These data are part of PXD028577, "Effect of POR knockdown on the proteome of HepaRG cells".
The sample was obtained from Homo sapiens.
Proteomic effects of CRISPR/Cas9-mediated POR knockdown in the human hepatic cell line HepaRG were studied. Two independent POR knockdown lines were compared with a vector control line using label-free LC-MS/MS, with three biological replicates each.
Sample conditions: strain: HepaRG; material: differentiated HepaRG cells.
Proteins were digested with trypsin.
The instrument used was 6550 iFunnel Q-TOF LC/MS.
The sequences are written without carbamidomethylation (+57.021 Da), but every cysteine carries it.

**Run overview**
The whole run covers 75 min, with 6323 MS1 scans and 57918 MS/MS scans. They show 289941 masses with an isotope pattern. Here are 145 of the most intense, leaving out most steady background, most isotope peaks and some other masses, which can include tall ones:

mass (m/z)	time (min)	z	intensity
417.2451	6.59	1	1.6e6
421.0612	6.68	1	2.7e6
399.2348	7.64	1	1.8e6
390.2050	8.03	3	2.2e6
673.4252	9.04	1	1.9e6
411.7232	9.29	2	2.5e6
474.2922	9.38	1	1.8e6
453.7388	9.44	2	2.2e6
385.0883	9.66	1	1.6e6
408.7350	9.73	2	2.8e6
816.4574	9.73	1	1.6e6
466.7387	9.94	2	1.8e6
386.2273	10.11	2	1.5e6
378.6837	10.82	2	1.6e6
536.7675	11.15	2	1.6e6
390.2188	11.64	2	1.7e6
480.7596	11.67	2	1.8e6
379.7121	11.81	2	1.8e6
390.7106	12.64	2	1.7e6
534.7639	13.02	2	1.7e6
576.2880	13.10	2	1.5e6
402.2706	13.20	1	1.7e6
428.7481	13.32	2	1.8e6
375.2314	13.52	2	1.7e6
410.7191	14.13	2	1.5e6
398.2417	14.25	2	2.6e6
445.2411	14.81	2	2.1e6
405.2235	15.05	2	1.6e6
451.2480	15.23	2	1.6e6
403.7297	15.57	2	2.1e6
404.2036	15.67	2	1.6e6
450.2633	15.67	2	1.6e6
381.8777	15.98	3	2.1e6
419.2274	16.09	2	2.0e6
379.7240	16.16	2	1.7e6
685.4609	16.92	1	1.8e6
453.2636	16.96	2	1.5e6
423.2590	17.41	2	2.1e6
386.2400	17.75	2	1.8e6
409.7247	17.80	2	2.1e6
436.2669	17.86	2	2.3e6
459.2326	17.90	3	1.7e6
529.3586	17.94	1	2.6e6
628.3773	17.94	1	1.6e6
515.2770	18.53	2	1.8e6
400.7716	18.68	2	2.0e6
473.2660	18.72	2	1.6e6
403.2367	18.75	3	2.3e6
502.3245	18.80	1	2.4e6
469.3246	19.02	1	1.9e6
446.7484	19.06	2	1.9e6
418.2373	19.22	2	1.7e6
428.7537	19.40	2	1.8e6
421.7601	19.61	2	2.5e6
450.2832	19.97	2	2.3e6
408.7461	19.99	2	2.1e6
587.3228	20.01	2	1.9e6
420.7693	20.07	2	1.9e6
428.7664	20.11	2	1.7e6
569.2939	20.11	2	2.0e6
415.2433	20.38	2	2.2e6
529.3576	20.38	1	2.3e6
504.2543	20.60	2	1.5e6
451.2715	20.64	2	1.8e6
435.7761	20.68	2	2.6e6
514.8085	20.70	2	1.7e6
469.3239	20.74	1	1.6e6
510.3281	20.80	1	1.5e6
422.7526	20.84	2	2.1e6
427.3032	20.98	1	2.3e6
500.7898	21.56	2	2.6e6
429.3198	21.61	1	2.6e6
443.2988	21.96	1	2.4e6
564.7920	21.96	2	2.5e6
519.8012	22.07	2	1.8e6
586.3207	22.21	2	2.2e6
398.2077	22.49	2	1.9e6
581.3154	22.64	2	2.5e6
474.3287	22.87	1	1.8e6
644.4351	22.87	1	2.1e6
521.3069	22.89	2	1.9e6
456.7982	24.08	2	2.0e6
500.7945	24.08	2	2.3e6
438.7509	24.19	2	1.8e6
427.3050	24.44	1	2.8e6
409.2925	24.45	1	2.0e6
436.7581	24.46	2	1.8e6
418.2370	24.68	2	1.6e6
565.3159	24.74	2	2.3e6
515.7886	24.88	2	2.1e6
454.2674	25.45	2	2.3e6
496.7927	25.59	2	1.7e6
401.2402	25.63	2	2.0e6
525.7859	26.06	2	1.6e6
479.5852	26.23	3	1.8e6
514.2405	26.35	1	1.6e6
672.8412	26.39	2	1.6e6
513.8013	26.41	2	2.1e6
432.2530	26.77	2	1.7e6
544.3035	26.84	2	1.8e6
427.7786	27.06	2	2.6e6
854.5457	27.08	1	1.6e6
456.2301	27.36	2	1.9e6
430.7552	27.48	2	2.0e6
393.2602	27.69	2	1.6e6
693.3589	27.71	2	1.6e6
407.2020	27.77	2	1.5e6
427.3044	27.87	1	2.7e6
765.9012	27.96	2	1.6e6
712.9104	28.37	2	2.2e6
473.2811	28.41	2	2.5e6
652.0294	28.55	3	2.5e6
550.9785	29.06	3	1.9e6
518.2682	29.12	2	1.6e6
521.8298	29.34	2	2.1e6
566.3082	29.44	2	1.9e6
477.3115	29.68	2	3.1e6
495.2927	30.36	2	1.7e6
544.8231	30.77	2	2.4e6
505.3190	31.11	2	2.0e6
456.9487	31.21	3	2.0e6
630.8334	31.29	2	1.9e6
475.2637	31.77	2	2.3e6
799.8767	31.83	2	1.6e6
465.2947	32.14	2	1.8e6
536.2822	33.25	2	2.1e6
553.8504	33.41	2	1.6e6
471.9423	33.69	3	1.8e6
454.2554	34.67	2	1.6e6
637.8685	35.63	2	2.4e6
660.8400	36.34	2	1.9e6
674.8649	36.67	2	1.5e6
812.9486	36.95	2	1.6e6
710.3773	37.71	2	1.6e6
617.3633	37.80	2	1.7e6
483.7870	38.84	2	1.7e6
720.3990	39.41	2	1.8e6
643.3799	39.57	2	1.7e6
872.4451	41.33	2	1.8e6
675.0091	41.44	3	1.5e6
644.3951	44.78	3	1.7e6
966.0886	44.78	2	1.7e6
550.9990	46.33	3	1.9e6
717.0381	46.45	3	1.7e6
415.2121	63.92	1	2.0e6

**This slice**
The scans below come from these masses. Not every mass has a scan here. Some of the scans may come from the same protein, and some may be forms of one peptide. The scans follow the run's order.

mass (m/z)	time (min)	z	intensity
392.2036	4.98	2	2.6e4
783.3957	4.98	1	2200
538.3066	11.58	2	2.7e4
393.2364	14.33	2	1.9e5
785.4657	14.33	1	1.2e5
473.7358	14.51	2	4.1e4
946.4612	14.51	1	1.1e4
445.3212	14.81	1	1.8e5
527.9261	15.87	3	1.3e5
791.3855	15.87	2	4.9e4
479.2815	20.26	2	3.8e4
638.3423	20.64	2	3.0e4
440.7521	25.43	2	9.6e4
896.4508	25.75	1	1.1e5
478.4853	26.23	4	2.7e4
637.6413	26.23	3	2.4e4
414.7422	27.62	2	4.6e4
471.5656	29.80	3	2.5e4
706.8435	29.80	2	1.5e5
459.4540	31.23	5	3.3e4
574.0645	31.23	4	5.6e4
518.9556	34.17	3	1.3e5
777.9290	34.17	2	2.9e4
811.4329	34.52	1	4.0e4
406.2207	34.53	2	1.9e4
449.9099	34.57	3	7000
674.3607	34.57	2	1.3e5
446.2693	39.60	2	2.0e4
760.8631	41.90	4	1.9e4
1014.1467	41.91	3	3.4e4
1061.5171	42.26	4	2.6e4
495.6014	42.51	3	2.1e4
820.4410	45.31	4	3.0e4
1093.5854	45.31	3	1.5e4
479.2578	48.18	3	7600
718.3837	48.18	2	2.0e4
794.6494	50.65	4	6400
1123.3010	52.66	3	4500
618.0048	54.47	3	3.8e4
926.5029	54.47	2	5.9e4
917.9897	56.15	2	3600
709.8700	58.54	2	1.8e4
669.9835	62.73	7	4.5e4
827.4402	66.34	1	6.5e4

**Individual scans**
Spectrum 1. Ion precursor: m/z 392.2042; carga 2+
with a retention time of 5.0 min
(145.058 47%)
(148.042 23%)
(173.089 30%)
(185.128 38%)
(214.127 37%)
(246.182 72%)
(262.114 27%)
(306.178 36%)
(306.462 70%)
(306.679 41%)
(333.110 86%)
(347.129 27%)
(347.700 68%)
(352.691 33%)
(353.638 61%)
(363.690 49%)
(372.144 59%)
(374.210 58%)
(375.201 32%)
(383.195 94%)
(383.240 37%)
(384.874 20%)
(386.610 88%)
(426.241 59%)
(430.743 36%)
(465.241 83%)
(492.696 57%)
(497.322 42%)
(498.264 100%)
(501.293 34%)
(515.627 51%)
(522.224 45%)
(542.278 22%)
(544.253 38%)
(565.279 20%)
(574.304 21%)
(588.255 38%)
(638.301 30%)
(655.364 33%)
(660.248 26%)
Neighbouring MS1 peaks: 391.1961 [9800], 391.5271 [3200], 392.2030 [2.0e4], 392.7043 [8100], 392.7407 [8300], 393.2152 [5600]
Assignment: GDIDHVK (confidence 99%)
Fragment ions: 145.058: a2+ | 246.182: y2+ | 306.178: y5++ | 363.690: y6++ | 383.195: precursor-H2O++ | 383.240: y3+ | 465.241: internal IDHV | 498.264: y4+

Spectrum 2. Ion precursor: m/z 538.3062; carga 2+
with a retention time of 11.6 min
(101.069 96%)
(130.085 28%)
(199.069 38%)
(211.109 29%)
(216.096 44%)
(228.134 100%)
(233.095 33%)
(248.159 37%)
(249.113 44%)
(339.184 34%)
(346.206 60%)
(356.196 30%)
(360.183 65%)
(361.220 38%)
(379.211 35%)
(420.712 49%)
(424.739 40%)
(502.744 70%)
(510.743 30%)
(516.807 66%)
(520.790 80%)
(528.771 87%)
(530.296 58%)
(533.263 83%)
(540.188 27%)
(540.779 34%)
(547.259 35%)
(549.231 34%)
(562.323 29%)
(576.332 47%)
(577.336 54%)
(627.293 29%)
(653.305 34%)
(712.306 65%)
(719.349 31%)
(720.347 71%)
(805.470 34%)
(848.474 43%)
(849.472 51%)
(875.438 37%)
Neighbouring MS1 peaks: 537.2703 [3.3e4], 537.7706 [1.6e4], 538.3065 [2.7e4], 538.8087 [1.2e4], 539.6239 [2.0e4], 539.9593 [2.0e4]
Assignment: LNTK[Carbamyl]VTGATK (confidence 35%)
Fragment ions: 130.085: y1-NH3+ | 211.109: b2-NH3+ | 228.134: b2+ | 248.159: y2+ | 379.211: b7++ | 424.739: y8++ | 576.332: y6+ | 848.474: y8+

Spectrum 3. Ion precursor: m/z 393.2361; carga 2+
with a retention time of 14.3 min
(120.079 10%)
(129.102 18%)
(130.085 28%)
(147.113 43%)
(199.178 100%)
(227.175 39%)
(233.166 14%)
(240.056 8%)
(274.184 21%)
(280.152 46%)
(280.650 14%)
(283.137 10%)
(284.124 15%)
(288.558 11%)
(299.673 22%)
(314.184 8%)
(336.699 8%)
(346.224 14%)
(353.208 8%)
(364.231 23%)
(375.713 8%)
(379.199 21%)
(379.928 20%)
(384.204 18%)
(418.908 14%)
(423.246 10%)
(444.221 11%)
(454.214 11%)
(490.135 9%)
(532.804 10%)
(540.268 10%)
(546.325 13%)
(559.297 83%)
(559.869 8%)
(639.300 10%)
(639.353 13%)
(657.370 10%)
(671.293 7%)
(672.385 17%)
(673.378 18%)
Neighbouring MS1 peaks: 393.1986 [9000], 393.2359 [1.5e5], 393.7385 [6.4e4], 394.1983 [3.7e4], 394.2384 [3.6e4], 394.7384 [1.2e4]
Assignment: LLHAGFK (confidence 85%)
Fragment ions: 120.079: F immonium | 129.102: y1-H2O+ | 130.085: y1-NH3+ | 147.113: y1+ | 199.178: a2+ | 227.175: b2+ | 280.152: y5++ | 336.699: y6++ | 346.224: b3-H2O+ | 364.231: b3+ | 559.297: y5+ | 639.353: b6+ | 672.385: y6+

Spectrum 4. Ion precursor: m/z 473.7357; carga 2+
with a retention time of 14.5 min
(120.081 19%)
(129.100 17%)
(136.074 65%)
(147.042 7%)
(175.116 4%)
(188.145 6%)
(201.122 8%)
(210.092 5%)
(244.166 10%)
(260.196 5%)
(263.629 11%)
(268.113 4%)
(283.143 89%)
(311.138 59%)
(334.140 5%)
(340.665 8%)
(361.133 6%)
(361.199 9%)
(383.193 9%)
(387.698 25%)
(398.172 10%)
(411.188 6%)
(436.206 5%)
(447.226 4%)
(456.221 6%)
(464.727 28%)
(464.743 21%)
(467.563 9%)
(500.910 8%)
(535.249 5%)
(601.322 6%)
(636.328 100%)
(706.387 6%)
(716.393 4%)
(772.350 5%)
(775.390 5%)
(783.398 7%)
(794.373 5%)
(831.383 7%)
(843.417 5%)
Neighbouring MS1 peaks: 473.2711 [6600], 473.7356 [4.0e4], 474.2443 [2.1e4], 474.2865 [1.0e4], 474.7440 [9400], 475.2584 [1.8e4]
Assignment: FYSISSSR (confidence 90%)
Fragment ions: 120.081: F immonium | 136.074: Y immonium | 175.116: y1+ | 201.122: internal SI | 283.143: a2+ | 311.138: b2+ | 398.172: b3+ | 436.206: y4+ | 464.727: precursor-H2O++ | 636.328: y6+ | 772.350: b7+

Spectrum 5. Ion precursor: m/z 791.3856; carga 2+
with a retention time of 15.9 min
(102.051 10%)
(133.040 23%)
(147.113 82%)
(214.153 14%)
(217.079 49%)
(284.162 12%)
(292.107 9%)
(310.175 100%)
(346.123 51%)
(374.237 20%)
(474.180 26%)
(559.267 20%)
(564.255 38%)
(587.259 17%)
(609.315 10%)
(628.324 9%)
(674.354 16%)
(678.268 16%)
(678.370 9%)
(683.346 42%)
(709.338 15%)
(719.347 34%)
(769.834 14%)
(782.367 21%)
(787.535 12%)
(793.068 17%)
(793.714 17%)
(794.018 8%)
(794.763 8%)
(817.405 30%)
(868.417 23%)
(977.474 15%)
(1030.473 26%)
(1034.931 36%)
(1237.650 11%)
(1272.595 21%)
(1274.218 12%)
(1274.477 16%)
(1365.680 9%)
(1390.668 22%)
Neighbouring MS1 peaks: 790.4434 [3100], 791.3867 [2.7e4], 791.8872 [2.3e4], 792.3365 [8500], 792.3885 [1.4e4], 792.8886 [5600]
Assignment: SEEQLKEEGIEYK (confidence 99%)
Fragment ions: 147.113: y1+ | 217.079: b2+ | 310.175: y2+ | 346.123: b3+ | 474.180: b4+ | 559.267: a5+ | 587.259: b5+ | 609.315: y5+ | 674.354: y11-H2O++ | 683.346: y11++ | 709.338: b12-H2O++ | 782.367: precursor-H2O++ | 977.474: y8-H2O+ | 1030.473: b9+ | 1272.595: b11+ | 1365.680: y11+

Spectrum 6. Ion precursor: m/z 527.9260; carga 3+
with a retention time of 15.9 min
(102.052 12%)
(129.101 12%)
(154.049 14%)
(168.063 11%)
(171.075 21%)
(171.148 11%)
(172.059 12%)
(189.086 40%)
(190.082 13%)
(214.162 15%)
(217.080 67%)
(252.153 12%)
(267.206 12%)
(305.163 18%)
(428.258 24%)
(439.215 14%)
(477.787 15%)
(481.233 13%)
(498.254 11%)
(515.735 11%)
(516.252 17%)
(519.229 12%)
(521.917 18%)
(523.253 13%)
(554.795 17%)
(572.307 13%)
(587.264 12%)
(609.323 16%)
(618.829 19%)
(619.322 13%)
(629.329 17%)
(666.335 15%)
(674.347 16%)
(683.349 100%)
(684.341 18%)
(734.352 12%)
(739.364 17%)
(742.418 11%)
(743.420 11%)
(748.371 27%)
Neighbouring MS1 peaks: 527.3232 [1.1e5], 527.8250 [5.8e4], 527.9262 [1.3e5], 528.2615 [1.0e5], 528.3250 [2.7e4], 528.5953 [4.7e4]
The same neutral mass as scan 5, in a different charge state and at about the same time. The peaks in common include that scan's b2+, b5+, y5+ and y11++.
Assignment: SEEQLKEEGIEYK (confidence 99%)
Fragment ions: 129.101: y1-H2O+ | 189.086: a2+ | 217.080: b2+ | 305.163: y5++ | 439.215: y3+ | 498.254: y8++ | 515.735: b9++ | 521.917: precursor-H2O+++ | 554.795: y9++ | 587.264: b5+ | 609.323: y5+ | 618.829: y10++ | 674.347: y11-H2O++ | 683.349: y11++ | 739.364: y12-NH3++

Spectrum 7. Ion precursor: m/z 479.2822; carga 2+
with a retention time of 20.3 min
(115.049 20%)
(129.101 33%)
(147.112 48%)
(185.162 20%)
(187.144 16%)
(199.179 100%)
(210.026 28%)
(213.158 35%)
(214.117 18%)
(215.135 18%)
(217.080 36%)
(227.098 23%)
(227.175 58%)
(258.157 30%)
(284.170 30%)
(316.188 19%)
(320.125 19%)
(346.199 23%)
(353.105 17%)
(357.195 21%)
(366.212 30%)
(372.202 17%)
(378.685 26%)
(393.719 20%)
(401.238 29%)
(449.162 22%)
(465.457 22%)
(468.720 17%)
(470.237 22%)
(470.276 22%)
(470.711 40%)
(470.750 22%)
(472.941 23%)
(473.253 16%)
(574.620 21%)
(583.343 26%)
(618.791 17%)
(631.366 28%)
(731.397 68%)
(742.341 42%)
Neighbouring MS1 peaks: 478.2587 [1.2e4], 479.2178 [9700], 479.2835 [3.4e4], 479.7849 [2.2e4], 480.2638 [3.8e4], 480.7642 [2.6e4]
Assignment: NVLELEIK (confidence 55%)
Fragment ions: 129.101: y1-H2O+ | 147.112: y1+ | 214.117: b2+ | 316.188: y5++ | 470.276: precursor-H2O++ | 631.366: y5+

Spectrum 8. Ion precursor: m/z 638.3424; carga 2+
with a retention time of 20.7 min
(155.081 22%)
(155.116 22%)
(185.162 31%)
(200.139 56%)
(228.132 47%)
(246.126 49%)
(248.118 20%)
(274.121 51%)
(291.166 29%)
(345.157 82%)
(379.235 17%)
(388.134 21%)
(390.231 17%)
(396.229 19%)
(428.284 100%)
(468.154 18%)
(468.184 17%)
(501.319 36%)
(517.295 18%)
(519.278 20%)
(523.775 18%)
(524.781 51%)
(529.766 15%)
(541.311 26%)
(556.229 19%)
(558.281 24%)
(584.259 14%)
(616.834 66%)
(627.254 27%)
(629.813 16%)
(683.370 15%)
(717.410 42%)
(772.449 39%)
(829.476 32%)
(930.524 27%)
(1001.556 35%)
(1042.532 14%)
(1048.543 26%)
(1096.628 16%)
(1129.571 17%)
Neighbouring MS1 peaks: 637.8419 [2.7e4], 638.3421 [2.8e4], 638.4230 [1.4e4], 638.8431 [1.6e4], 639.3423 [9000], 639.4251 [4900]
Assignment: NICK[Carbamyl]VVEVGSK (confidence 90%)
Fragment ions: 200.139: a2+ | 228.132: b2+ | 291.166: y3+ | 390.231: y4+ | 519.278: y5+ | 524.781: y9++ | 717.410: y7+ | 1042.532: b9+ | 1048.543: y9+ | 1129.571: b10+

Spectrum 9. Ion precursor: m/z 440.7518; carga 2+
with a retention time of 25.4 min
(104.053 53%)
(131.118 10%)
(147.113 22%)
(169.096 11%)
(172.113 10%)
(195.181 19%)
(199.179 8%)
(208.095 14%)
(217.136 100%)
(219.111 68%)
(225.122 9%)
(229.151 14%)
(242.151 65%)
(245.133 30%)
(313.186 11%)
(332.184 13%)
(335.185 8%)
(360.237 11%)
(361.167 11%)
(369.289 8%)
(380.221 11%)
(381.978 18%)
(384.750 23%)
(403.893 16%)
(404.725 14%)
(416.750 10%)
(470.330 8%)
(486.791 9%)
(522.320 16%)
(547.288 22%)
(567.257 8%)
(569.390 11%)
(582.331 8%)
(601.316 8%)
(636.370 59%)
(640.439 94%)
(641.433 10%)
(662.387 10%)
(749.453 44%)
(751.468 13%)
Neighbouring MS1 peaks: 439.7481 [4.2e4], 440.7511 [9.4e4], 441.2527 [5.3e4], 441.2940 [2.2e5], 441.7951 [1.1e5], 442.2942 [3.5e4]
Assignment: MLFDKVK (confidence 85%)
Fragment ions: 104.053: M immonium | 147.113: y1+ | 217.136: a2+ | 229.151: y2-NH3+ | 245.133: b2+ | 636.370: y5+ | 749.453: y6+

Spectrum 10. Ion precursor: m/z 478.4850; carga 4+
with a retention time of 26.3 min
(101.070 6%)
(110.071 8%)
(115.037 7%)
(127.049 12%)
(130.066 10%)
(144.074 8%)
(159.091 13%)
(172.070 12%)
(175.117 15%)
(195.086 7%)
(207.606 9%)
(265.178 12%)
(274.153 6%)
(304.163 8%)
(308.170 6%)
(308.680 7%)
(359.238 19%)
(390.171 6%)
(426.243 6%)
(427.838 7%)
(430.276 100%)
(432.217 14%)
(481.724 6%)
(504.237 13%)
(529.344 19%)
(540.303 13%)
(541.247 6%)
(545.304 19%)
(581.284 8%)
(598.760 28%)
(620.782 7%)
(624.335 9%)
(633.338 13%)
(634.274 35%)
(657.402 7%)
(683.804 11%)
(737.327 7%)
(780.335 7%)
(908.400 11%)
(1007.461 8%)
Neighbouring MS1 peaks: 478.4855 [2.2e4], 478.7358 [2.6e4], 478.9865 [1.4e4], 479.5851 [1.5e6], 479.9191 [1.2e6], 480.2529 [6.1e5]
Assignment: ACHLVHDFTDAVIQER (confidence 99%)
Fragment ions: 101.070: Q immonium | 110.071: H immonium | 144.074: y2-NH3++ | 175.117: y1+ | 207.606: y3-H2O++ | 304.163: y2+ | 432.217: y3+ | 481.724: b8-H2O++ | 541.247: b9++ | 545.304: y4+ | 581.284: b5+ | 598.760: b10++ | 634.274: b11++ | 683.804: b12++

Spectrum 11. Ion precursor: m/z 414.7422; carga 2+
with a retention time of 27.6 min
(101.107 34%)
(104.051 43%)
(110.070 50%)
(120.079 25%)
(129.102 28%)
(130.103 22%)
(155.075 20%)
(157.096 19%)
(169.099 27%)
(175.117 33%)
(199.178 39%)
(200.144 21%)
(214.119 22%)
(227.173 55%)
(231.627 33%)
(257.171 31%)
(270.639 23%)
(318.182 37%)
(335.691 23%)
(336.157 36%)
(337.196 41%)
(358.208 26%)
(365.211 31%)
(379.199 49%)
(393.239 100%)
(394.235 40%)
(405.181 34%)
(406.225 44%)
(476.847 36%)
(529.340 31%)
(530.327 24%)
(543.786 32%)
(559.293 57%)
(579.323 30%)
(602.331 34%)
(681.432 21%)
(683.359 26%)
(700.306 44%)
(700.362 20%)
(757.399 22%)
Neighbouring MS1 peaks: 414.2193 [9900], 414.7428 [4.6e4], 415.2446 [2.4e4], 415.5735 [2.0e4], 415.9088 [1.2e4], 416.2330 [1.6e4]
Assignment: unknown

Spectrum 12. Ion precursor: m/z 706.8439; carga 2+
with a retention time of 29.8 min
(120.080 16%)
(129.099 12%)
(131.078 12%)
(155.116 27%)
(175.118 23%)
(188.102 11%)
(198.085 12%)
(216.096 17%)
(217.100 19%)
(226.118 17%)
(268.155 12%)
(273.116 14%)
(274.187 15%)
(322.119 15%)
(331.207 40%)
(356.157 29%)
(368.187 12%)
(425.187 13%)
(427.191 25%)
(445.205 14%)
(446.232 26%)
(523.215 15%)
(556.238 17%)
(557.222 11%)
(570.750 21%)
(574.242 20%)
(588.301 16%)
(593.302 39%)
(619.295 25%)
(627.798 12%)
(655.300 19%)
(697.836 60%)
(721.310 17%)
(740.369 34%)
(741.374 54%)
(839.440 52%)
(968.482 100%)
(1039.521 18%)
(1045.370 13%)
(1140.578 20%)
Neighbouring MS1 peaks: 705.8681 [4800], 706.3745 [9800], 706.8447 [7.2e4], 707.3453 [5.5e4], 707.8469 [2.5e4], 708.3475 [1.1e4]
Assignment: ASNTAEVFFDGVR (confidence 99%)
Fragment ions: 120.080: F immonium | 175.118: y1+ | 188.102: internal NT-CO | 198.085: internal NT-H2O | 216.096: internal NT | 273.116: b3+ | 274.187: y2+ | 331.207: y3+ | 356.157: b4-H2O+ | 427.191: b5-H2O+ | 445.205: b5+ | 446.232: y4+ | 556.238: b6-H2O+ | 557.222: b6-NH3+ | 574.242: b6+ | 593.302: y5+ | 619.295: y11-NH3++ | 627.798: y11++ | 655.300: b7-H2O+ | 697.836: precursor-H2O++ | 740.369: y6+ | 839.440: y7+ | 968.482: y8+ | 1039.521: y9+ | 1140.578: y10+

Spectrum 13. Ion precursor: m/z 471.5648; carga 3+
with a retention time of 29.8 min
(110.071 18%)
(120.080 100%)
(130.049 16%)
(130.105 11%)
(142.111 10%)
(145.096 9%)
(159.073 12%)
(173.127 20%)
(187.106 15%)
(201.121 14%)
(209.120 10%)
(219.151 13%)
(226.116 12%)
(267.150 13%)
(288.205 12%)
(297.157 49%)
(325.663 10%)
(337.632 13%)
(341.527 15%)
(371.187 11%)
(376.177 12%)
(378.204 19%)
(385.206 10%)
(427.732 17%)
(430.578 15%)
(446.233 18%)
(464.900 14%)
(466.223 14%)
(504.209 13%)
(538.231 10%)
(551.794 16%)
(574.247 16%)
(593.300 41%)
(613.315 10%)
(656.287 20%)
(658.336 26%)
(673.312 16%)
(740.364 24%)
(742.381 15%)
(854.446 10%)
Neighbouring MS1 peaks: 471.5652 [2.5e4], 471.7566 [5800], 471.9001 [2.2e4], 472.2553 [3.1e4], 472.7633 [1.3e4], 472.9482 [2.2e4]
The same neutral mass as scan 12, at another charge and at about the same time. Recurring here: that scan's b6+, y4+, y5+ and y6+.
Assignment: ASNTAEVFFDGVR (confidence 90%)
Fragment ions: 120.080: F immonium | 159.073: b2+ | 297.157: y5++ | 446.233: y4+ | 574.247: b6+ | 593.300: y5+ | 656.287: b7-NH3+ | 673.312: b7+ | 740.364: y6+

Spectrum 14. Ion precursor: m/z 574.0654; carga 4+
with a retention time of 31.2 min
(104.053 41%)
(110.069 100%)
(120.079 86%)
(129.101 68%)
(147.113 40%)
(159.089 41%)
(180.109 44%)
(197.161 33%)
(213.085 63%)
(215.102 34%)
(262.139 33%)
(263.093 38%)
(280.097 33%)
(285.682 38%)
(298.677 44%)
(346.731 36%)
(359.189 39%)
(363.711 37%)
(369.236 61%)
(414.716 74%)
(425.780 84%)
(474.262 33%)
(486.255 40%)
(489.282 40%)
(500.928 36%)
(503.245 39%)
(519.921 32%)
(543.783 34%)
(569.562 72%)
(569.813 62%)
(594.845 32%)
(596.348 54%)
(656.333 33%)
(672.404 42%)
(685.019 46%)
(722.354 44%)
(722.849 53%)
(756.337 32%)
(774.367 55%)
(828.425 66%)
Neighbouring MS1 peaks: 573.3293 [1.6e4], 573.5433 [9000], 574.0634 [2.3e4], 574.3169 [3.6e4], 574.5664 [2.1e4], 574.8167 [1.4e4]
Assignment: LKRPIELSDYIHPVCLPDK (confidence 90%)
Fragment ions: 110.069: H immonium | 129.101: y1-H2O+ | 147.113: y1+ | 262.139: y2+ | 359.189: y3+ | 369.236: b6++ | 414.716: y7++ | 425.780: b7++ | 489.282: b12+++ | 569.562: precursor-H2O++++ | 569.813: precursor-NH3++++ | 722.354: y12++ | 828.425: y7+

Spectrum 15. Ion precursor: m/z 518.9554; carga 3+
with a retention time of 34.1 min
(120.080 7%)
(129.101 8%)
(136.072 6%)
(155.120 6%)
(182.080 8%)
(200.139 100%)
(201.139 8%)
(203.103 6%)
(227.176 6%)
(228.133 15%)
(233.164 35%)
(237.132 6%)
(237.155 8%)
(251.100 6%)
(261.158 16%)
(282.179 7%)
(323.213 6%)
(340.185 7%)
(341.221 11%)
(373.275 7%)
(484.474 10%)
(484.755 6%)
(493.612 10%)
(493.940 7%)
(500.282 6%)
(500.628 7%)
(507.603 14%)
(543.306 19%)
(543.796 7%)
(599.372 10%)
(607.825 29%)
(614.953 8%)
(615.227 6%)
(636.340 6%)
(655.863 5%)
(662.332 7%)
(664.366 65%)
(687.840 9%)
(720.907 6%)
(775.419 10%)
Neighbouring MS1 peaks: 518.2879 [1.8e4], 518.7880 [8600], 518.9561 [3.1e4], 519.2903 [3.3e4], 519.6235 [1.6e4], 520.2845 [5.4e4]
Assignment: NLLESYHVPELIK (confidence 99%)
Fragment ions: 129.101: y1-H2O+ | 200.139: a2+ | 227.176: internal LL | 228.133: b2+ | 237.132: internal HV | 251.100: internal SY | 323.213: b3-H2O+ | 340.185: internal PEL | 341.221: b3+ | 373.275: y3+ | 543.306: y9++ | 599.372: y5+ | 607.825: y10++ | 655.863: y11-NH3++ | 664.366: y11++ | 720.907: y12++

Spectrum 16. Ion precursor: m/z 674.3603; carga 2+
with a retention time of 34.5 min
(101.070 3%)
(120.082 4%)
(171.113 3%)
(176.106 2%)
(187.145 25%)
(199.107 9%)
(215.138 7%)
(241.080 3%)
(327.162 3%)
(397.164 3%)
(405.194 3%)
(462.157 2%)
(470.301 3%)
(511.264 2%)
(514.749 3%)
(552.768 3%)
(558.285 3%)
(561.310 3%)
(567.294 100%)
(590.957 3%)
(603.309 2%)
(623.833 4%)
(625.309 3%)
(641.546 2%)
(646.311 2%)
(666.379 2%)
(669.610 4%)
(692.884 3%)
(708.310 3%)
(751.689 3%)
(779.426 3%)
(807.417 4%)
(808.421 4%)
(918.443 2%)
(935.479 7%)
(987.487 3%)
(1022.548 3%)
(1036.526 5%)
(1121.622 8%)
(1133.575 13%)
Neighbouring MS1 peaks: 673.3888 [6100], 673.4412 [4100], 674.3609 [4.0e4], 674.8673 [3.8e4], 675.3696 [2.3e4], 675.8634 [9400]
Assignment: TLPTQGIDDFLK (confidence 90%)
Fragment ions: 101.070: Q immonium | 120.082: F immonium | 171.113: internal GI | 187.145: a2+ | 199.107: internal PT | 215.138: b2+ | 327.162: internal PTQ | 558.285: y10-H2O++ | 567.294: y10++ | 623.833: y11++ | 807.417: y7+ | 808.421: b8-H2O+ | 918.443: y8-NH3+ | 935.479: y8+ | 1036.526: y9+ | 1133.575: y10+

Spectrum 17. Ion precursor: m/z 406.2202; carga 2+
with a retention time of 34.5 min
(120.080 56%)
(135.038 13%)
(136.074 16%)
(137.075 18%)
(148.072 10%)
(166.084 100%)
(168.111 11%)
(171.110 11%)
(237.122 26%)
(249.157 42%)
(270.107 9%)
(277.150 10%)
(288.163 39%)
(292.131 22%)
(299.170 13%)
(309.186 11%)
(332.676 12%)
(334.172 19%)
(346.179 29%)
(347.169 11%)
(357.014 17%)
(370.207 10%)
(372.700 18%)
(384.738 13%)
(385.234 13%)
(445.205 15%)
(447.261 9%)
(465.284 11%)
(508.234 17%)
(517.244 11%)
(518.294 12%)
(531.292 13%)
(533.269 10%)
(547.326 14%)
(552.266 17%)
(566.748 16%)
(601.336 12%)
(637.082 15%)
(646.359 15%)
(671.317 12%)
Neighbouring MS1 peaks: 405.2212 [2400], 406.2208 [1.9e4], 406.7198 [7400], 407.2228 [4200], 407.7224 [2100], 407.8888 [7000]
Assignment: LYGIQAF (confidence 95%)
Fragment ions: 120.080: F immonium | 136.074: Y immonium | 166.084: y1+ | 237.122: y2+ | 249.157: a2+ | 277.150: b2+ | 299.170: internal GIQ | 334.172: b3+ | 347.169: y3-H2O+ | 370.207: internal GIQA | 447.261: b4+ | 646.359: b6+

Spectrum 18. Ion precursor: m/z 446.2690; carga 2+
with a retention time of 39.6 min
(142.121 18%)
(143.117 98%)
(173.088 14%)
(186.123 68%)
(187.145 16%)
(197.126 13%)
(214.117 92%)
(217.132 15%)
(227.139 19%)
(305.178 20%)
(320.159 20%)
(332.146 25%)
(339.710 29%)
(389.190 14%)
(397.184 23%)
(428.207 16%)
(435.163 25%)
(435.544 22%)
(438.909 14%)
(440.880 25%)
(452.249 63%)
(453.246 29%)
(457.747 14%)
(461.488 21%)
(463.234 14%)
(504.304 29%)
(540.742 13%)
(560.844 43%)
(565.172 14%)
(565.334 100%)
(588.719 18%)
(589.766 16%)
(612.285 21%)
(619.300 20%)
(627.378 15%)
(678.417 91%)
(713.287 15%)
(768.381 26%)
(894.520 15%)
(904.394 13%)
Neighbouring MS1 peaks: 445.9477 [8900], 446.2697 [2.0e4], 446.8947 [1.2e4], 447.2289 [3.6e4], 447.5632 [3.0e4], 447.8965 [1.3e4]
Assignment: [Carbamyl]-GILLFGTK (confidence 80%)
Fragment ions: 186.123: a2+ | 214.117: b2+ | 305.178: y3+ | 339.710: y6++ | 452.249: y4+ | 565.334: y5+ | 678.417: y6+

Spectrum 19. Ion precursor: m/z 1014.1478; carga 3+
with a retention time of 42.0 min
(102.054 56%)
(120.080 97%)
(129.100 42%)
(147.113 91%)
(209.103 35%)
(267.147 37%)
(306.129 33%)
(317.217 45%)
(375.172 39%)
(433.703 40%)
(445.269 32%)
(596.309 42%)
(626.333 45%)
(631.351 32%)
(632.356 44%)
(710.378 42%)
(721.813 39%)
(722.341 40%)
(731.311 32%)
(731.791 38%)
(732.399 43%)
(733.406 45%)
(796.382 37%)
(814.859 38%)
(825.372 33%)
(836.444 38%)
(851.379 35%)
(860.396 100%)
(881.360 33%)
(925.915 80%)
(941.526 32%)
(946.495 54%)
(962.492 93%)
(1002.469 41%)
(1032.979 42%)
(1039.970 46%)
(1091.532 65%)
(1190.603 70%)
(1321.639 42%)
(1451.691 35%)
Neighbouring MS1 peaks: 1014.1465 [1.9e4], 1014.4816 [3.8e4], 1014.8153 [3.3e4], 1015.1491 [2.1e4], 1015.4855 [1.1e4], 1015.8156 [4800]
Assignment: FFEEVNDPAKNDALEMVEETTWQGLK (confidence 90%)
Fragment ions: 102.054: E immonium | 120.080: F immonium | 129.100: y1-H2O+ | 147.113: y1+ | 267.147: a2+ | 317.217: y3+ | 445.269: y4+ | 631.351: y5+ | 732.399: y6+ | 851.379: b15-H2O++ | 860.396: b15++ | 881.360: b7+ | 925.915: b16++ | 962.492: y8+ | 1039.970: b18++ | 1091.532: y9+ | 1190.603: y10+ | 1321.639: y11+

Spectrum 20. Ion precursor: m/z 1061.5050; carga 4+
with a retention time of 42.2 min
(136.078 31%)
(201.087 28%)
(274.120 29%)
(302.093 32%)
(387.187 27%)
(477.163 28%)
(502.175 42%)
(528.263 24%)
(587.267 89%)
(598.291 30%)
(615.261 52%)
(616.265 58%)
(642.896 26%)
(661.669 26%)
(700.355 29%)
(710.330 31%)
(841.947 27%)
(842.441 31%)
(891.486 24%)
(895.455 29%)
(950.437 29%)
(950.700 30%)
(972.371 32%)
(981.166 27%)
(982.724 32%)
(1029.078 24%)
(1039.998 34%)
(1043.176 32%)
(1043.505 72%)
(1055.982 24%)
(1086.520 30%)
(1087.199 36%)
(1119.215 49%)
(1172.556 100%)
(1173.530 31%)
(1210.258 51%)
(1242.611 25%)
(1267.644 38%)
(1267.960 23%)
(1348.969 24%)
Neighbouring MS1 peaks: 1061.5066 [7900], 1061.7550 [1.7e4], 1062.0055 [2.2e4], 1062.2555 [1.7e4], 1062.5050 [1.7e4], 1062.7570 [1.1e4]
Assignment: AEDEGIICVEGMAGGAVHIDYNCVPSVIYTHPEVAWVGK (confidence 60%)
Fragment ions: 136.078: Y immonium | 201.087: b2+ | 502.175: b5+ | 587.267: a6+ | 615.261: b6+ | 710.330: b7-H2O+ | 841.947: y15++ | 842.441: y15++ isotope | 891.486: y16++ | 982.724: y36++++ | 1043.176: y29+++ | 1043.505: y29+++ isotope | 1119.215: y31+++ | 1172.556: y32+++ | 1210.258: y33+++

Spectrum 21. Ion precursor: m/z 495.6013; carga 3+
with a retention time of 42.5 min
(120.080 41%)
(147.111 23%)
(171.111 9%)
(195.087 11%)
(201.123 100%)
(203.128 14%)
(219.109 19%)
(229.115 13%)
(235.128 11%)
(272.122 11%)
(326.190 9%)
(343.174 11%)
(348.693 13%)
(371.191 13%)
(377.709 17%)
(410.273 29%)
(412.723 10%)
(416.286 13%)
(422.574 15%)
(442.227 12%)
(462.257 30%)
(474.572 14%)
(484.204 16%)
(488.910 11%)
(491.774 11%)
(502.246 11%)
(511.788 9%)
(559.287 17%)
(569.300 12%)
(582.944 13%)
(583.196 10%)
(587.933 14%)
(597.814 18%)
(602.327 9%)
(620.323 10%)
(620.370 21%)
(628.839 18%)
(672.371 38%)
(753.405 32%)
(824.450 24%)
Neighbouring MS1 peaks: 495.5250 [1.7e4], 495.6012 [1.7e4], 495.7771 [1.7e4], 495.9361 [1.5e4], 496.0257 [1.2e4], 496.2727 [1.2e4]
Assignment: DIFNK[Carbamyl]GFGFGLVK (confidence 65%); [Carbamyl]-DIFNKGFGFGLVK (confidence 15%)
The site of the modification is ambiguous.
Fragment ions (best match): 120.080: F immonium | 147.111: y1+ | 201.123: a2+ | 229.115: b2+ | 416.286: y4+ | 620.323: b11++ | 620.370: y6+ | 628.839: y11++ | 824.450: y8+

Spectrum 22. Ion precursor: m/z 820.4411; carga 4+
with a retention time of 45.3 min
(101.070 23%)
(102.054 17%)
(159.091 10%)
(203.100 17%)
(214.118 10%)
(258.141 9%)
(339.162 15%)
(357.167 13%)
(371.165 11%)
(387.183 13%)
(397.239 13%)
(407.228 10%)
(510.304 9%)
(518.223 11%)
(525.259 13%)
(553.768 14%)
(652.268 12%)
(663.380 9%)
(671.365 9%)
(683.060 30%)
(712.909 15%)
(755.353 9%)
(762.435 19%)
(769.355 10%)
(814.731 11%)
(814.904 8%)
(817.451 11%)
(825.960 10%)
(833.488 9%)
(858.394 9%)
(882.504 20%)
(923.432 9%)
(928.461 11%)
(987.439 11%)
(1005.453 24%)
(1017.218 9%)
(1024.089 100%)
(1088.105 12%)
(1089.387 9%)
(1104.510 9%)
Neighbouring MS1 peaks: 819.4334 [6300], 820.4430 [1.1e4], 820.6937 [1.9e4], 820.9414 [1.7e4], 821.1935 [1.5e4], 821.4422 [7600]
Assignment: ETWTTSVAEVQPSVLQVVNLPLVERPVCK (confidence 60%)
Fragment ions: 101.070: Q immonium | 102.054: a1+ | 159.091: W immonium | 203.100: a2+ | 214.118: internal VN | 258.141: internal SVA | 387.183: internal SVAE | 397.239: internal PSVL | 518.223: b4+ | 683.060: y18+++ | 817.451: y14-NH3++ | 825.960: y14++ | 858.394: b8-H2O+ | 882.504: y15++ | 987.439: b9-H2O+ | 1005.453: b9+ | 1024.089: y18++ | 1088.105: y19++ | 1104.510: b10+

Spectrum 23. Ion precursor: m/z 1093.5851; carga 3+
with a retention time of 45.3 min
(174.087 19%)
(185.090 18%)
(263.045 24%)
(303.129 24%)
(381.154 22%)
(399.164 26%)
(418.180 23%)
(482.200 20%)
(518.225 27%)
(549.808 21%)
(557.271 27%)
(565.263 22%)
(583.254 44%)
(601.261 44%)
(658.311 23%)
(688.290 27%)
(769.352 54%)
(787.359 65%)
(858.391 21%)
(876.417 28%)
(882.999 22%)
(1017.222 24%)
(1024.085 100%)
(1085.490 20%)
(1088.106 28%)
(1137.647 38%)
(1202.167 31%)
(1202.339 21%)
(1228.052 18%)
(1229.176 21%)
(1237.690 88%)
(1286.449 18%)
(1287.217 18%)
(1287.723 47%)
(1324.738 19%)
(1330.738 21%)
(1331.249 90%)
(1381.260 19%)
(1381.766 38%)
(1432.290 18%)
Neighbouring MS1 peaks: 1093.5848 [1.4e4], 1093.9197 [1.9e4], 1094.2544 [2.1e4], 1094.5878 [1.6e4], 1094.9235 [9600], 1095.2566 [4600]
Assignment: ETWTTSVAEVQPSVLQVVNLPLVERPVCK (confidence 90%)
Fragment ions: 185.090: internal PS | 399.164: b3-H2O+ | 518.225: b4+ | 601.261: b5-H2O+ | 688.290: b6-H2O+ | 787.359: b7-H2O+ | 858.391: b8-H2O+ | 876.417: b8+ | 1024.085: y18++ | 1088.106: y19++ | 1137.647: y20++ | 1202.167: y21++ | 1229.176: y22-NH3++ | 1237.690: y22++ | 1287.217: y23++ | 1287.723: y23++ isotope | 1324.738: y11+ | 1330.738: y24++ | 1381.260: y25++ | 1381.766: y25++ isotope

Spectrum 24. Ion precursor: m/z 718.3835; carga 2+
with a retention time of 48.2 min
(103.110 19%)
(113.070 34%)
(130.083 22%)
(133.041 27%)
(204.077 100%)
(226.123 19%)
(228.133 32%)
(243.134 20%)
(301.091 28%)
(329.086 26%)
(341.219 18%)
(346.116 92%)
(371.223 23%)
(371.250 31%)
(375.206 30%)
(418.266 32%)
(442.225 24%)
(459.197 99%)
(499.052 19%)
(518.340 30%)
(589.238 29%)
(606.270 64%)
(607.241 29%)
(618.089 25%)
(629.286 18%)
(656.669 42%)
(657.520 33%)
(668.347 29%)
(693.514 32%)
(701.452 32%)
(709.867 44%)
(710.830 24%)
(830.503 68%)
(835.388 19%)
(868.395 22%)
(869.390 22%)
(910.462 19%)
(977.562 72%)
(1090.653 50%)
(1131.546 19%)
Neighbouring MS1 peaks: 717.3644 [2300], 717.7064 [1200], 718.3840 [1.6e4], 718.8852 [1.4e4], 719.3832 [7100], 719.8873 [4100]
Assignment: CANLFEALVGTLK (confidence 90%)
Fragment ions: 133.041: a1+ | 204.077: a2+ | 228.133: internal NL | 329.086: b3-NH3+ | 341.219: internal ALVG | 346.116: b3+ | 418.266: y4+ | 459.197: b4+ | 589.238: b5-NH3+ | 606.270: b5+ | 701.452: y7+ | 709.867: precursor-NH3++ | 830.503: y8+ | 977.562: y9+ | 1090.653: y10+

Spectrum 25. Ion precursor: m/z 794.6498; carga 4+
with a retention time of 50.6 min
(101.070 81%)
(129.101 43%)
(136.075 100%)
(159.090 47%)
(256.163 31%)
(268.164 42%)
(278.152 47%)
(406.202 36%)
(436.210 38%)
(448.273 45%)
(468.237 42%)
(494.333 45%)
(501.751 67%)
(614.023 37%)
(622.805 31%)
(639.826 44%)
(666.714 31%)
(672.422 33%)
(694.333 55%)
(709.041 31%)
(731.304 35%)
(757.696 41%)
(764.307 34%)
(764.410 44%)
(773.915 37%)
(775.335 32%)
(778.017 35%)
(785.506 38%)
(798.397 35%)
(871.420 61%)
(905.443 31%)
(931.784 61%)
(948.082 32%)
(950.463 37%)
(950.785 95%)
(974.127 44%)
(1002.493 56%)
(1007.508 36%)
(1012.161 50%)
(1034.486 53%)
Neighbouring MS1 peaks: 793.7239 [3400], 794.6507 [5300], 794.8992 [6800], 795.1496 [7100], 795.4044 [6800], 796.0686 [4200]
Assignment: HLYDTLQYPIGLIASSWGGTPIEAWSSGR (confidence 60%)
Fragment ions: 101.070: Q immonium | 136.075: Y immonium | 159.090: W immonium | 268.164: internal PIG | 406.202: y4+ | 494.333: internal PIGLI | 501.751: y9++ | 764.410: b13++ | 775.335: y7-NH3+ | 871.420: b7+ | 905.443: y8+ | 1002.493: y9+ | 1034.486: b8+

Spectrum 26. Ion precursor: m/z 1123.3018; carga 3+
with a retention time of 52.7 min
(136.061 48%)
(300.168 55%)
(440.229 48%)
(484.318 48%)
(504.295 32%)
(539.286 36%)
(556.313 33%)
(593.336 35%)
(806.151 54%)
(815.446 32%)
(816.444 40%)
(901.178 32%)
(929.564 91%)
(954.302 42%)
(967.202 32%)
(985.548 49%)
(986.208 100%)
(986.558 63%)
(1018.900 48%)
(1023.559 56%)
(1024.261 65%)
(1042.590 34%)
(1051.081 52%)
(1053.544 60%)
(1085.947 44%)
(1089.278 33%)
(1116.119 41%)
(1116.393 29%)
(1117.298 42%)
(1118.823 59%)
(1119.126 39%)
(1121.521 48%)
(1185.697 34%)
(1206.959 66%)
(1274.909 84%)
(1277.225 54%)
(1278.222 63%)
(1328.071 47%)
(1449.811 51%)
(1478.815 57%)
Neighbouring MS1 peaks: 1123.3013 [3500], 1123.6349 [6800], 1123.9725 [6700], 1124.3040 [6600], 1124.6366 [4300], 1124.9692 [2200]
Assignment: LWLGPTFPLLILCHPDIIRPITSASAAVAPK (confidence 60%)
Fragment ions: 300.168: b2+ | 815.446: b7+ | 1117.298: precursor-H2O+++ | 1277.225: y24++ | 1449.811: y27++

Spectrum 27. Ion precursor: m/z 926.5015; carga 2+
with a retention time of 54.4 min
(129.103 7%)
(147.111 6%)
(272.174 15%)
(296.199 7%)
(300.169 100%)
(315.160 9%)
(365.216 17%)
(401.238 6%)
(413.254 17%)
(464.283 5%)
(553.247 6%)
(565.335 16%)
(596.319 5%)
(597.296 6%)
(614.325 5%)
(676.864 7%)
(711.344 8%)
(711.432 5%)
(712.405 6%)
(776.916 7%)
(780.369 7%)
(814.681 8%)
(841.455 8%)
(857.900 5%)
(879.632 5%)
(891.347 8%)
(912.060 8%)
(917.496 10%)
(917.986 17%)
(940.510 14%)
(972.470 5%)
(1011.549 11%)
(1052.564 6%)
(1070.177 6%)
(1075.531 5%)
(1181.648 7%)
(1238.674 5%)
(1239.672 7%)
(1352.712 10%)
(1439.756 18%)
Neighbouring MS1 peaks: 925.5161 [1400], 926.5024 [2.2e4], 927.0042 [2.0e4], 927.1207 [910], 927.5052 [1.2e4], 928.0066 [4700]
Assignment: LWISNGGLADIFTVFAK (confidence 99%)
Fragment ions: 129.103: y1-H2O+ | 147.111: y1+ | 272.174: a2+ | 300.169: b2+ | 365.216: y3+ | 413.254: b3+ | 464.283: y4+ | 565.335: y5+ | 596.319: b5-H2O+ | 597.296: b5-NH3+ | 614.325: b5+ | 676.864: y13++ | 711.344: b7-NH3+ | 712.405: y6+ | 776.916: y15++ | 841.455: b8+ | 917.496: precursor-H2O++ | 917.986: precursor-NH3++ | 940.510: y8+ | 1011.549: y9+ | 1181.648: y11+ | 1238.674: y12+ | 1239.672: y12+ isotope | 1352.712: y13+ | 1439.756: y14+

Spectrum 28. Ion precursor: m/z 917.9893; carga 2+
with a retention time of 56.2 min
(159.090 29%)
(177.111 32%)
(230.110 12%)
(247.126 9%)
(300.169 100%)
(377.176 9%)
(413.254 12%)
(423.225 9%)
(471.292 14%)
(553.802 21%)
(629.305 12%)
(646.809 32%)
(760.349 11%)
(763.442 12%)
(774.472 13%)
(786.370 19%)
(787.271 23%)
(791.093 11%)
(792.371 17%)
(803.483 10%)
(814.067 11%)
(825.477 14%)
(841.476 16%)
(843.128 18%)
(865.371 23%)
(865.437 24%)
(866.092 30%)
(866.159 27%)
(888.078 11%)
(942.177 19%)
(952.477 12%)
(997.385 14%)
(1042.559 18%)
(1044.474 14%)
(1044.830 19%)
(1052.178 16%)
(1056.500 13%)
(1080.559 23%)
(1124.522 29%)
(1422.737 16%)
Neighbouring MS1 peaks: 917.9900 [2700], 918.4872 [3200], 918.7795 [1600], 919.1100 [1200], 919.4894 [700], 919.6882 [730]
Assignment: LWISN[Ammonia-loss]GGLADIFTVFAK (confidence 30%)
Fragment ions: 159.090: W immonium | 300.169: b2+ | 413.254: b3+ | 825.477: y7+ | 1422.737: y14+

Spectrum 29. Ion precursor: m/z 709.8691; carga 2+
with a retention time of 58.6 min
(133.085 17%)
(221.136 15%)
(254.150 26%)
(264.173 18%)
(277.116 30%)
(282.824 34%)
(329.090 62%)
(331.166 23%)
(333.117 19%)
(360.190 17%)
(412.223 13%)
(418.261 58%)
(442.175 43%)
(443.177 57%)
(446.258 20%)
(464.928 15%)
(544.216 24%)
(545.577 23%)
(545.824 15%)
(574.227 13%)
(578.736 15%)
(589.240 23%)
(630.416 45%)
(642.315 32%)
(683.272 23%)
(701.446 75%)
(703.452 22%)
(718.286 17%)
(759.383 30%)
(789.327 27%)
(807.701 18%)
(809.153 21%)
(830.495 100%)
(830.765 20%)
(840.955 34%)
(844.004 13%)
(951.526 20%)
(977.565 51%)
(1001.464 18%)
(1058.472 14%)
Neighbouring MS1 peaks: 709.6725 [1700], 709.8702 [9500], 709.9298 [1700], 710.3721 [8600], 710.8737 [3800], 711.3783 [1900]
Compared with scan 24, the neutral mass is about 17.03 Da lighter. The peaks in common include that scan's y4+, y7+, y8+ and y9+. Moved by the same mass: that scan's b3+ to 329.090, b4+ to 442.175, b5+ to 589.240.
Assignment: CAN[Ammonia-loss]LFEALVGTLK (confidence 75%)
Fragment ions: 277.116: internal FE | 329.090: b3+ | 418.261: y4+ | 442.175: b4+ | 545.824: y10++ | 589.240: b5+ | 630.416: y6+ | 701.446: y7+ | 718.286: b6+ | 789.327: b7+ | 830.495: y8+ | 977.565: y9+ | 1001.464: b9+

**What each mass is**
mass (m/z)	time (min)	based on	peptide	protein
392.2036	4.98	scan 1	GDIDHVK	LRPPRC
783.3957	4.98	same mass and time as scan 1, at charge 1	GDIDHVK	LRPPRC
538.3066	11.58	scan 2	LNTK[Carbamyl]VTGATK (only a guess)	DLD, if the peptide is right
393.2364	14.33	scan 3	LLHAGFK	F2 of Bos taurus, a contaminant
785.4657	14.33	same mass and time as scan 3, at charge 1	LLHAGFK	F2 of Bos taurus, a contaminant
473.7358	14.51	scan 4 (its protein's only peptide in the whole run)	FYSISSSR	NOS2 (rests on one peptide)
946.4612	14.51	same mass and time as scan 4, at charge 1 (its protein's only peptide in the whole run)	FYSISSSR	NOS2 (rests on one peptide)
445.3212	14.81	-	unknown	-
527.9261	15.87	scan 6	SEEQLKEEGIEYK	DLD
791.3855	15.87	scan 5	SEEQLKEEGIEYK	DLD
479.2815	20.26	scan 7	NVLELEIK (uncertain)	-
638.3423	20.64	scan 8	NICK[Carbamyl]VVEVGSK	PKM
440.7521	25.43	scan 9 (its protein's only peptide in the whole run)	MLFDKVK	ARRDC2 (rests on one peptide)
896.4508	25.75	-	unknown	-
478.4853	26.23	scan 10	ACHLVHDFTDAVIQER	CYP4F11
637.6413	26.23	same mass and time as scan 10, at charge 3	ACHLVHDFTDAVIQER	CYP4F11
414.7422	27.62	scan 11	unknown	-
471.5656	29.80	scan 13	ASNTAEVFFDGVR	ACADVL
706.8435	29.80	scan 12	ASNTAEVFFDGVR	ACADVL
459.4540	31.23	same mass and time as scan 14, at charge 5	LKRPIELSDYIHPVCLPDK	F2 of Bos taurus, a contaminant
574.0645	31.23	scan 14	LKRPIELSDYIHPVCLPDK	F2 of Bos taurus, a contaminant
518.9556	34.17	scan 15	NLLESYHVPELIK	LRPPRC
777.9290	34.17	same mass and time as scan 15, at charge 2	NLLESYHVPELIK	LRPPRC
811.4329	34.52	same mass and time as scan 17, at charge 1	LYGIQAF	GRPEL1
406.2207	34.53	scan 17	LYGIQAF	GRPEL1
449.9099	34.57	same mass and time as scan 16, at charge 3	TLPTQGIDDFLK	CYP4F11
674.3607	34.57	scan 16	TLPTQGIDDFLK	CYP4F11
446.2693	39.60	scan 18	[Carbamyl]-GILLFGTK (uncertain)	ACADVL, if the peptide is right
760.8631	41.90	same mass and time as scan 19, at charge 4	FFEEVNDPAKNDALEMVEETTWQGLK	ACADVL
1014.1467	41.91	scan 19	FFEEVNDPAKNDALEMVEETTWQGLK	ACADVL
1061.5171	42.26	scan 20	AEDEGIICVEGMAGGAVHIDYNCVPSVIYTHPEVAWVGK (uncertain)	DLD, if the peptide is right
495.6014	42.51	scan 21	DIFNK[Carbamyl]GFGFGLVK (site uncertain)	VDAC2
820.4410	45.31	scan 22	ETWTTSVAEVQPSVLQVVNLPLVERPVCK (uncertain)	F2 of Bos taurus, a contaminant, if the peptide is right
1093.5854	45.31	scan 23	ETWTTSVAEVQPSVLQVVNLPLVERPVCK	F2 of Bos taurus, a contaminant
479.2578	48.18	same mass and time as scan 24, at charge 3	CANLFEALVGTLK	ABRACL
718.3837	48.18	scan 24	CANLFEALVGTLK	ABRACL
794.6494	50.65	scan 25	HLYDTLQYPIGLIASSWGGTPIEAWSSGR (uncertain)	SIAE, if the peptide is right
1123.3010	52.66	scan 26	LWLGPTFPLLILCHPDIIRPITSASAAVAPK (uncertain)	CYP4F11, if the peptide is right
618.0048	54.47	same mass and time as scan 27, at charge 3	LWISNGGLADIFTVFAK	ACADVL
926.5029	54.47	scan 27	LWISNGGLADIFTVFAK	ACADVL
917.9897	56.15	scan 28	LWISN[Ammonia-loss]GGLADIFTVFAK (only a guess)	ACADVL, if the peptide is right
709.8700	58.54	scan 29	CAN[Ammonia-loss]LFEALVGTLK (uncertain)	ABRACL, if the peptide is right
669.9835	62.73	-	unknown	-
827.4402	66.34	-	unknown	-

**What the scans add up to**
- Scans 1 and 15: 2 peptides of Leucine-rich PPR motif-containing protein, mitochondrial (LRPPRC, P42704). These scans cover residues 281-287 and 628-640 of its 1394 residues.
- Scans 3, 14 and 23: 3 peptides of Prothrombin (F2, P00735, Bos taurus), a common contaminant. These scans cover residues 471-489, 495-501 and 512-540 of its 625 residues. Scan 22 may belong here too.
- Scans 10 and 16: 2 peptides of Cytochrome P450 4F11 (CYP4F11, Q9HBI6). These scans cover residues 259-274 and 277-288 of its 524 residues. Scan 26 may belong here too.
- Scans 12, 13, 19 and 27: 3 peptides of Very long-chain specific acyl-CoA dehydrogenase, mitochondrial (ACADVL, P49748). These scans cover residues 112-137, 248-264 and 304-316 of its 655 residues. Scans 18 and 28 may belong here too.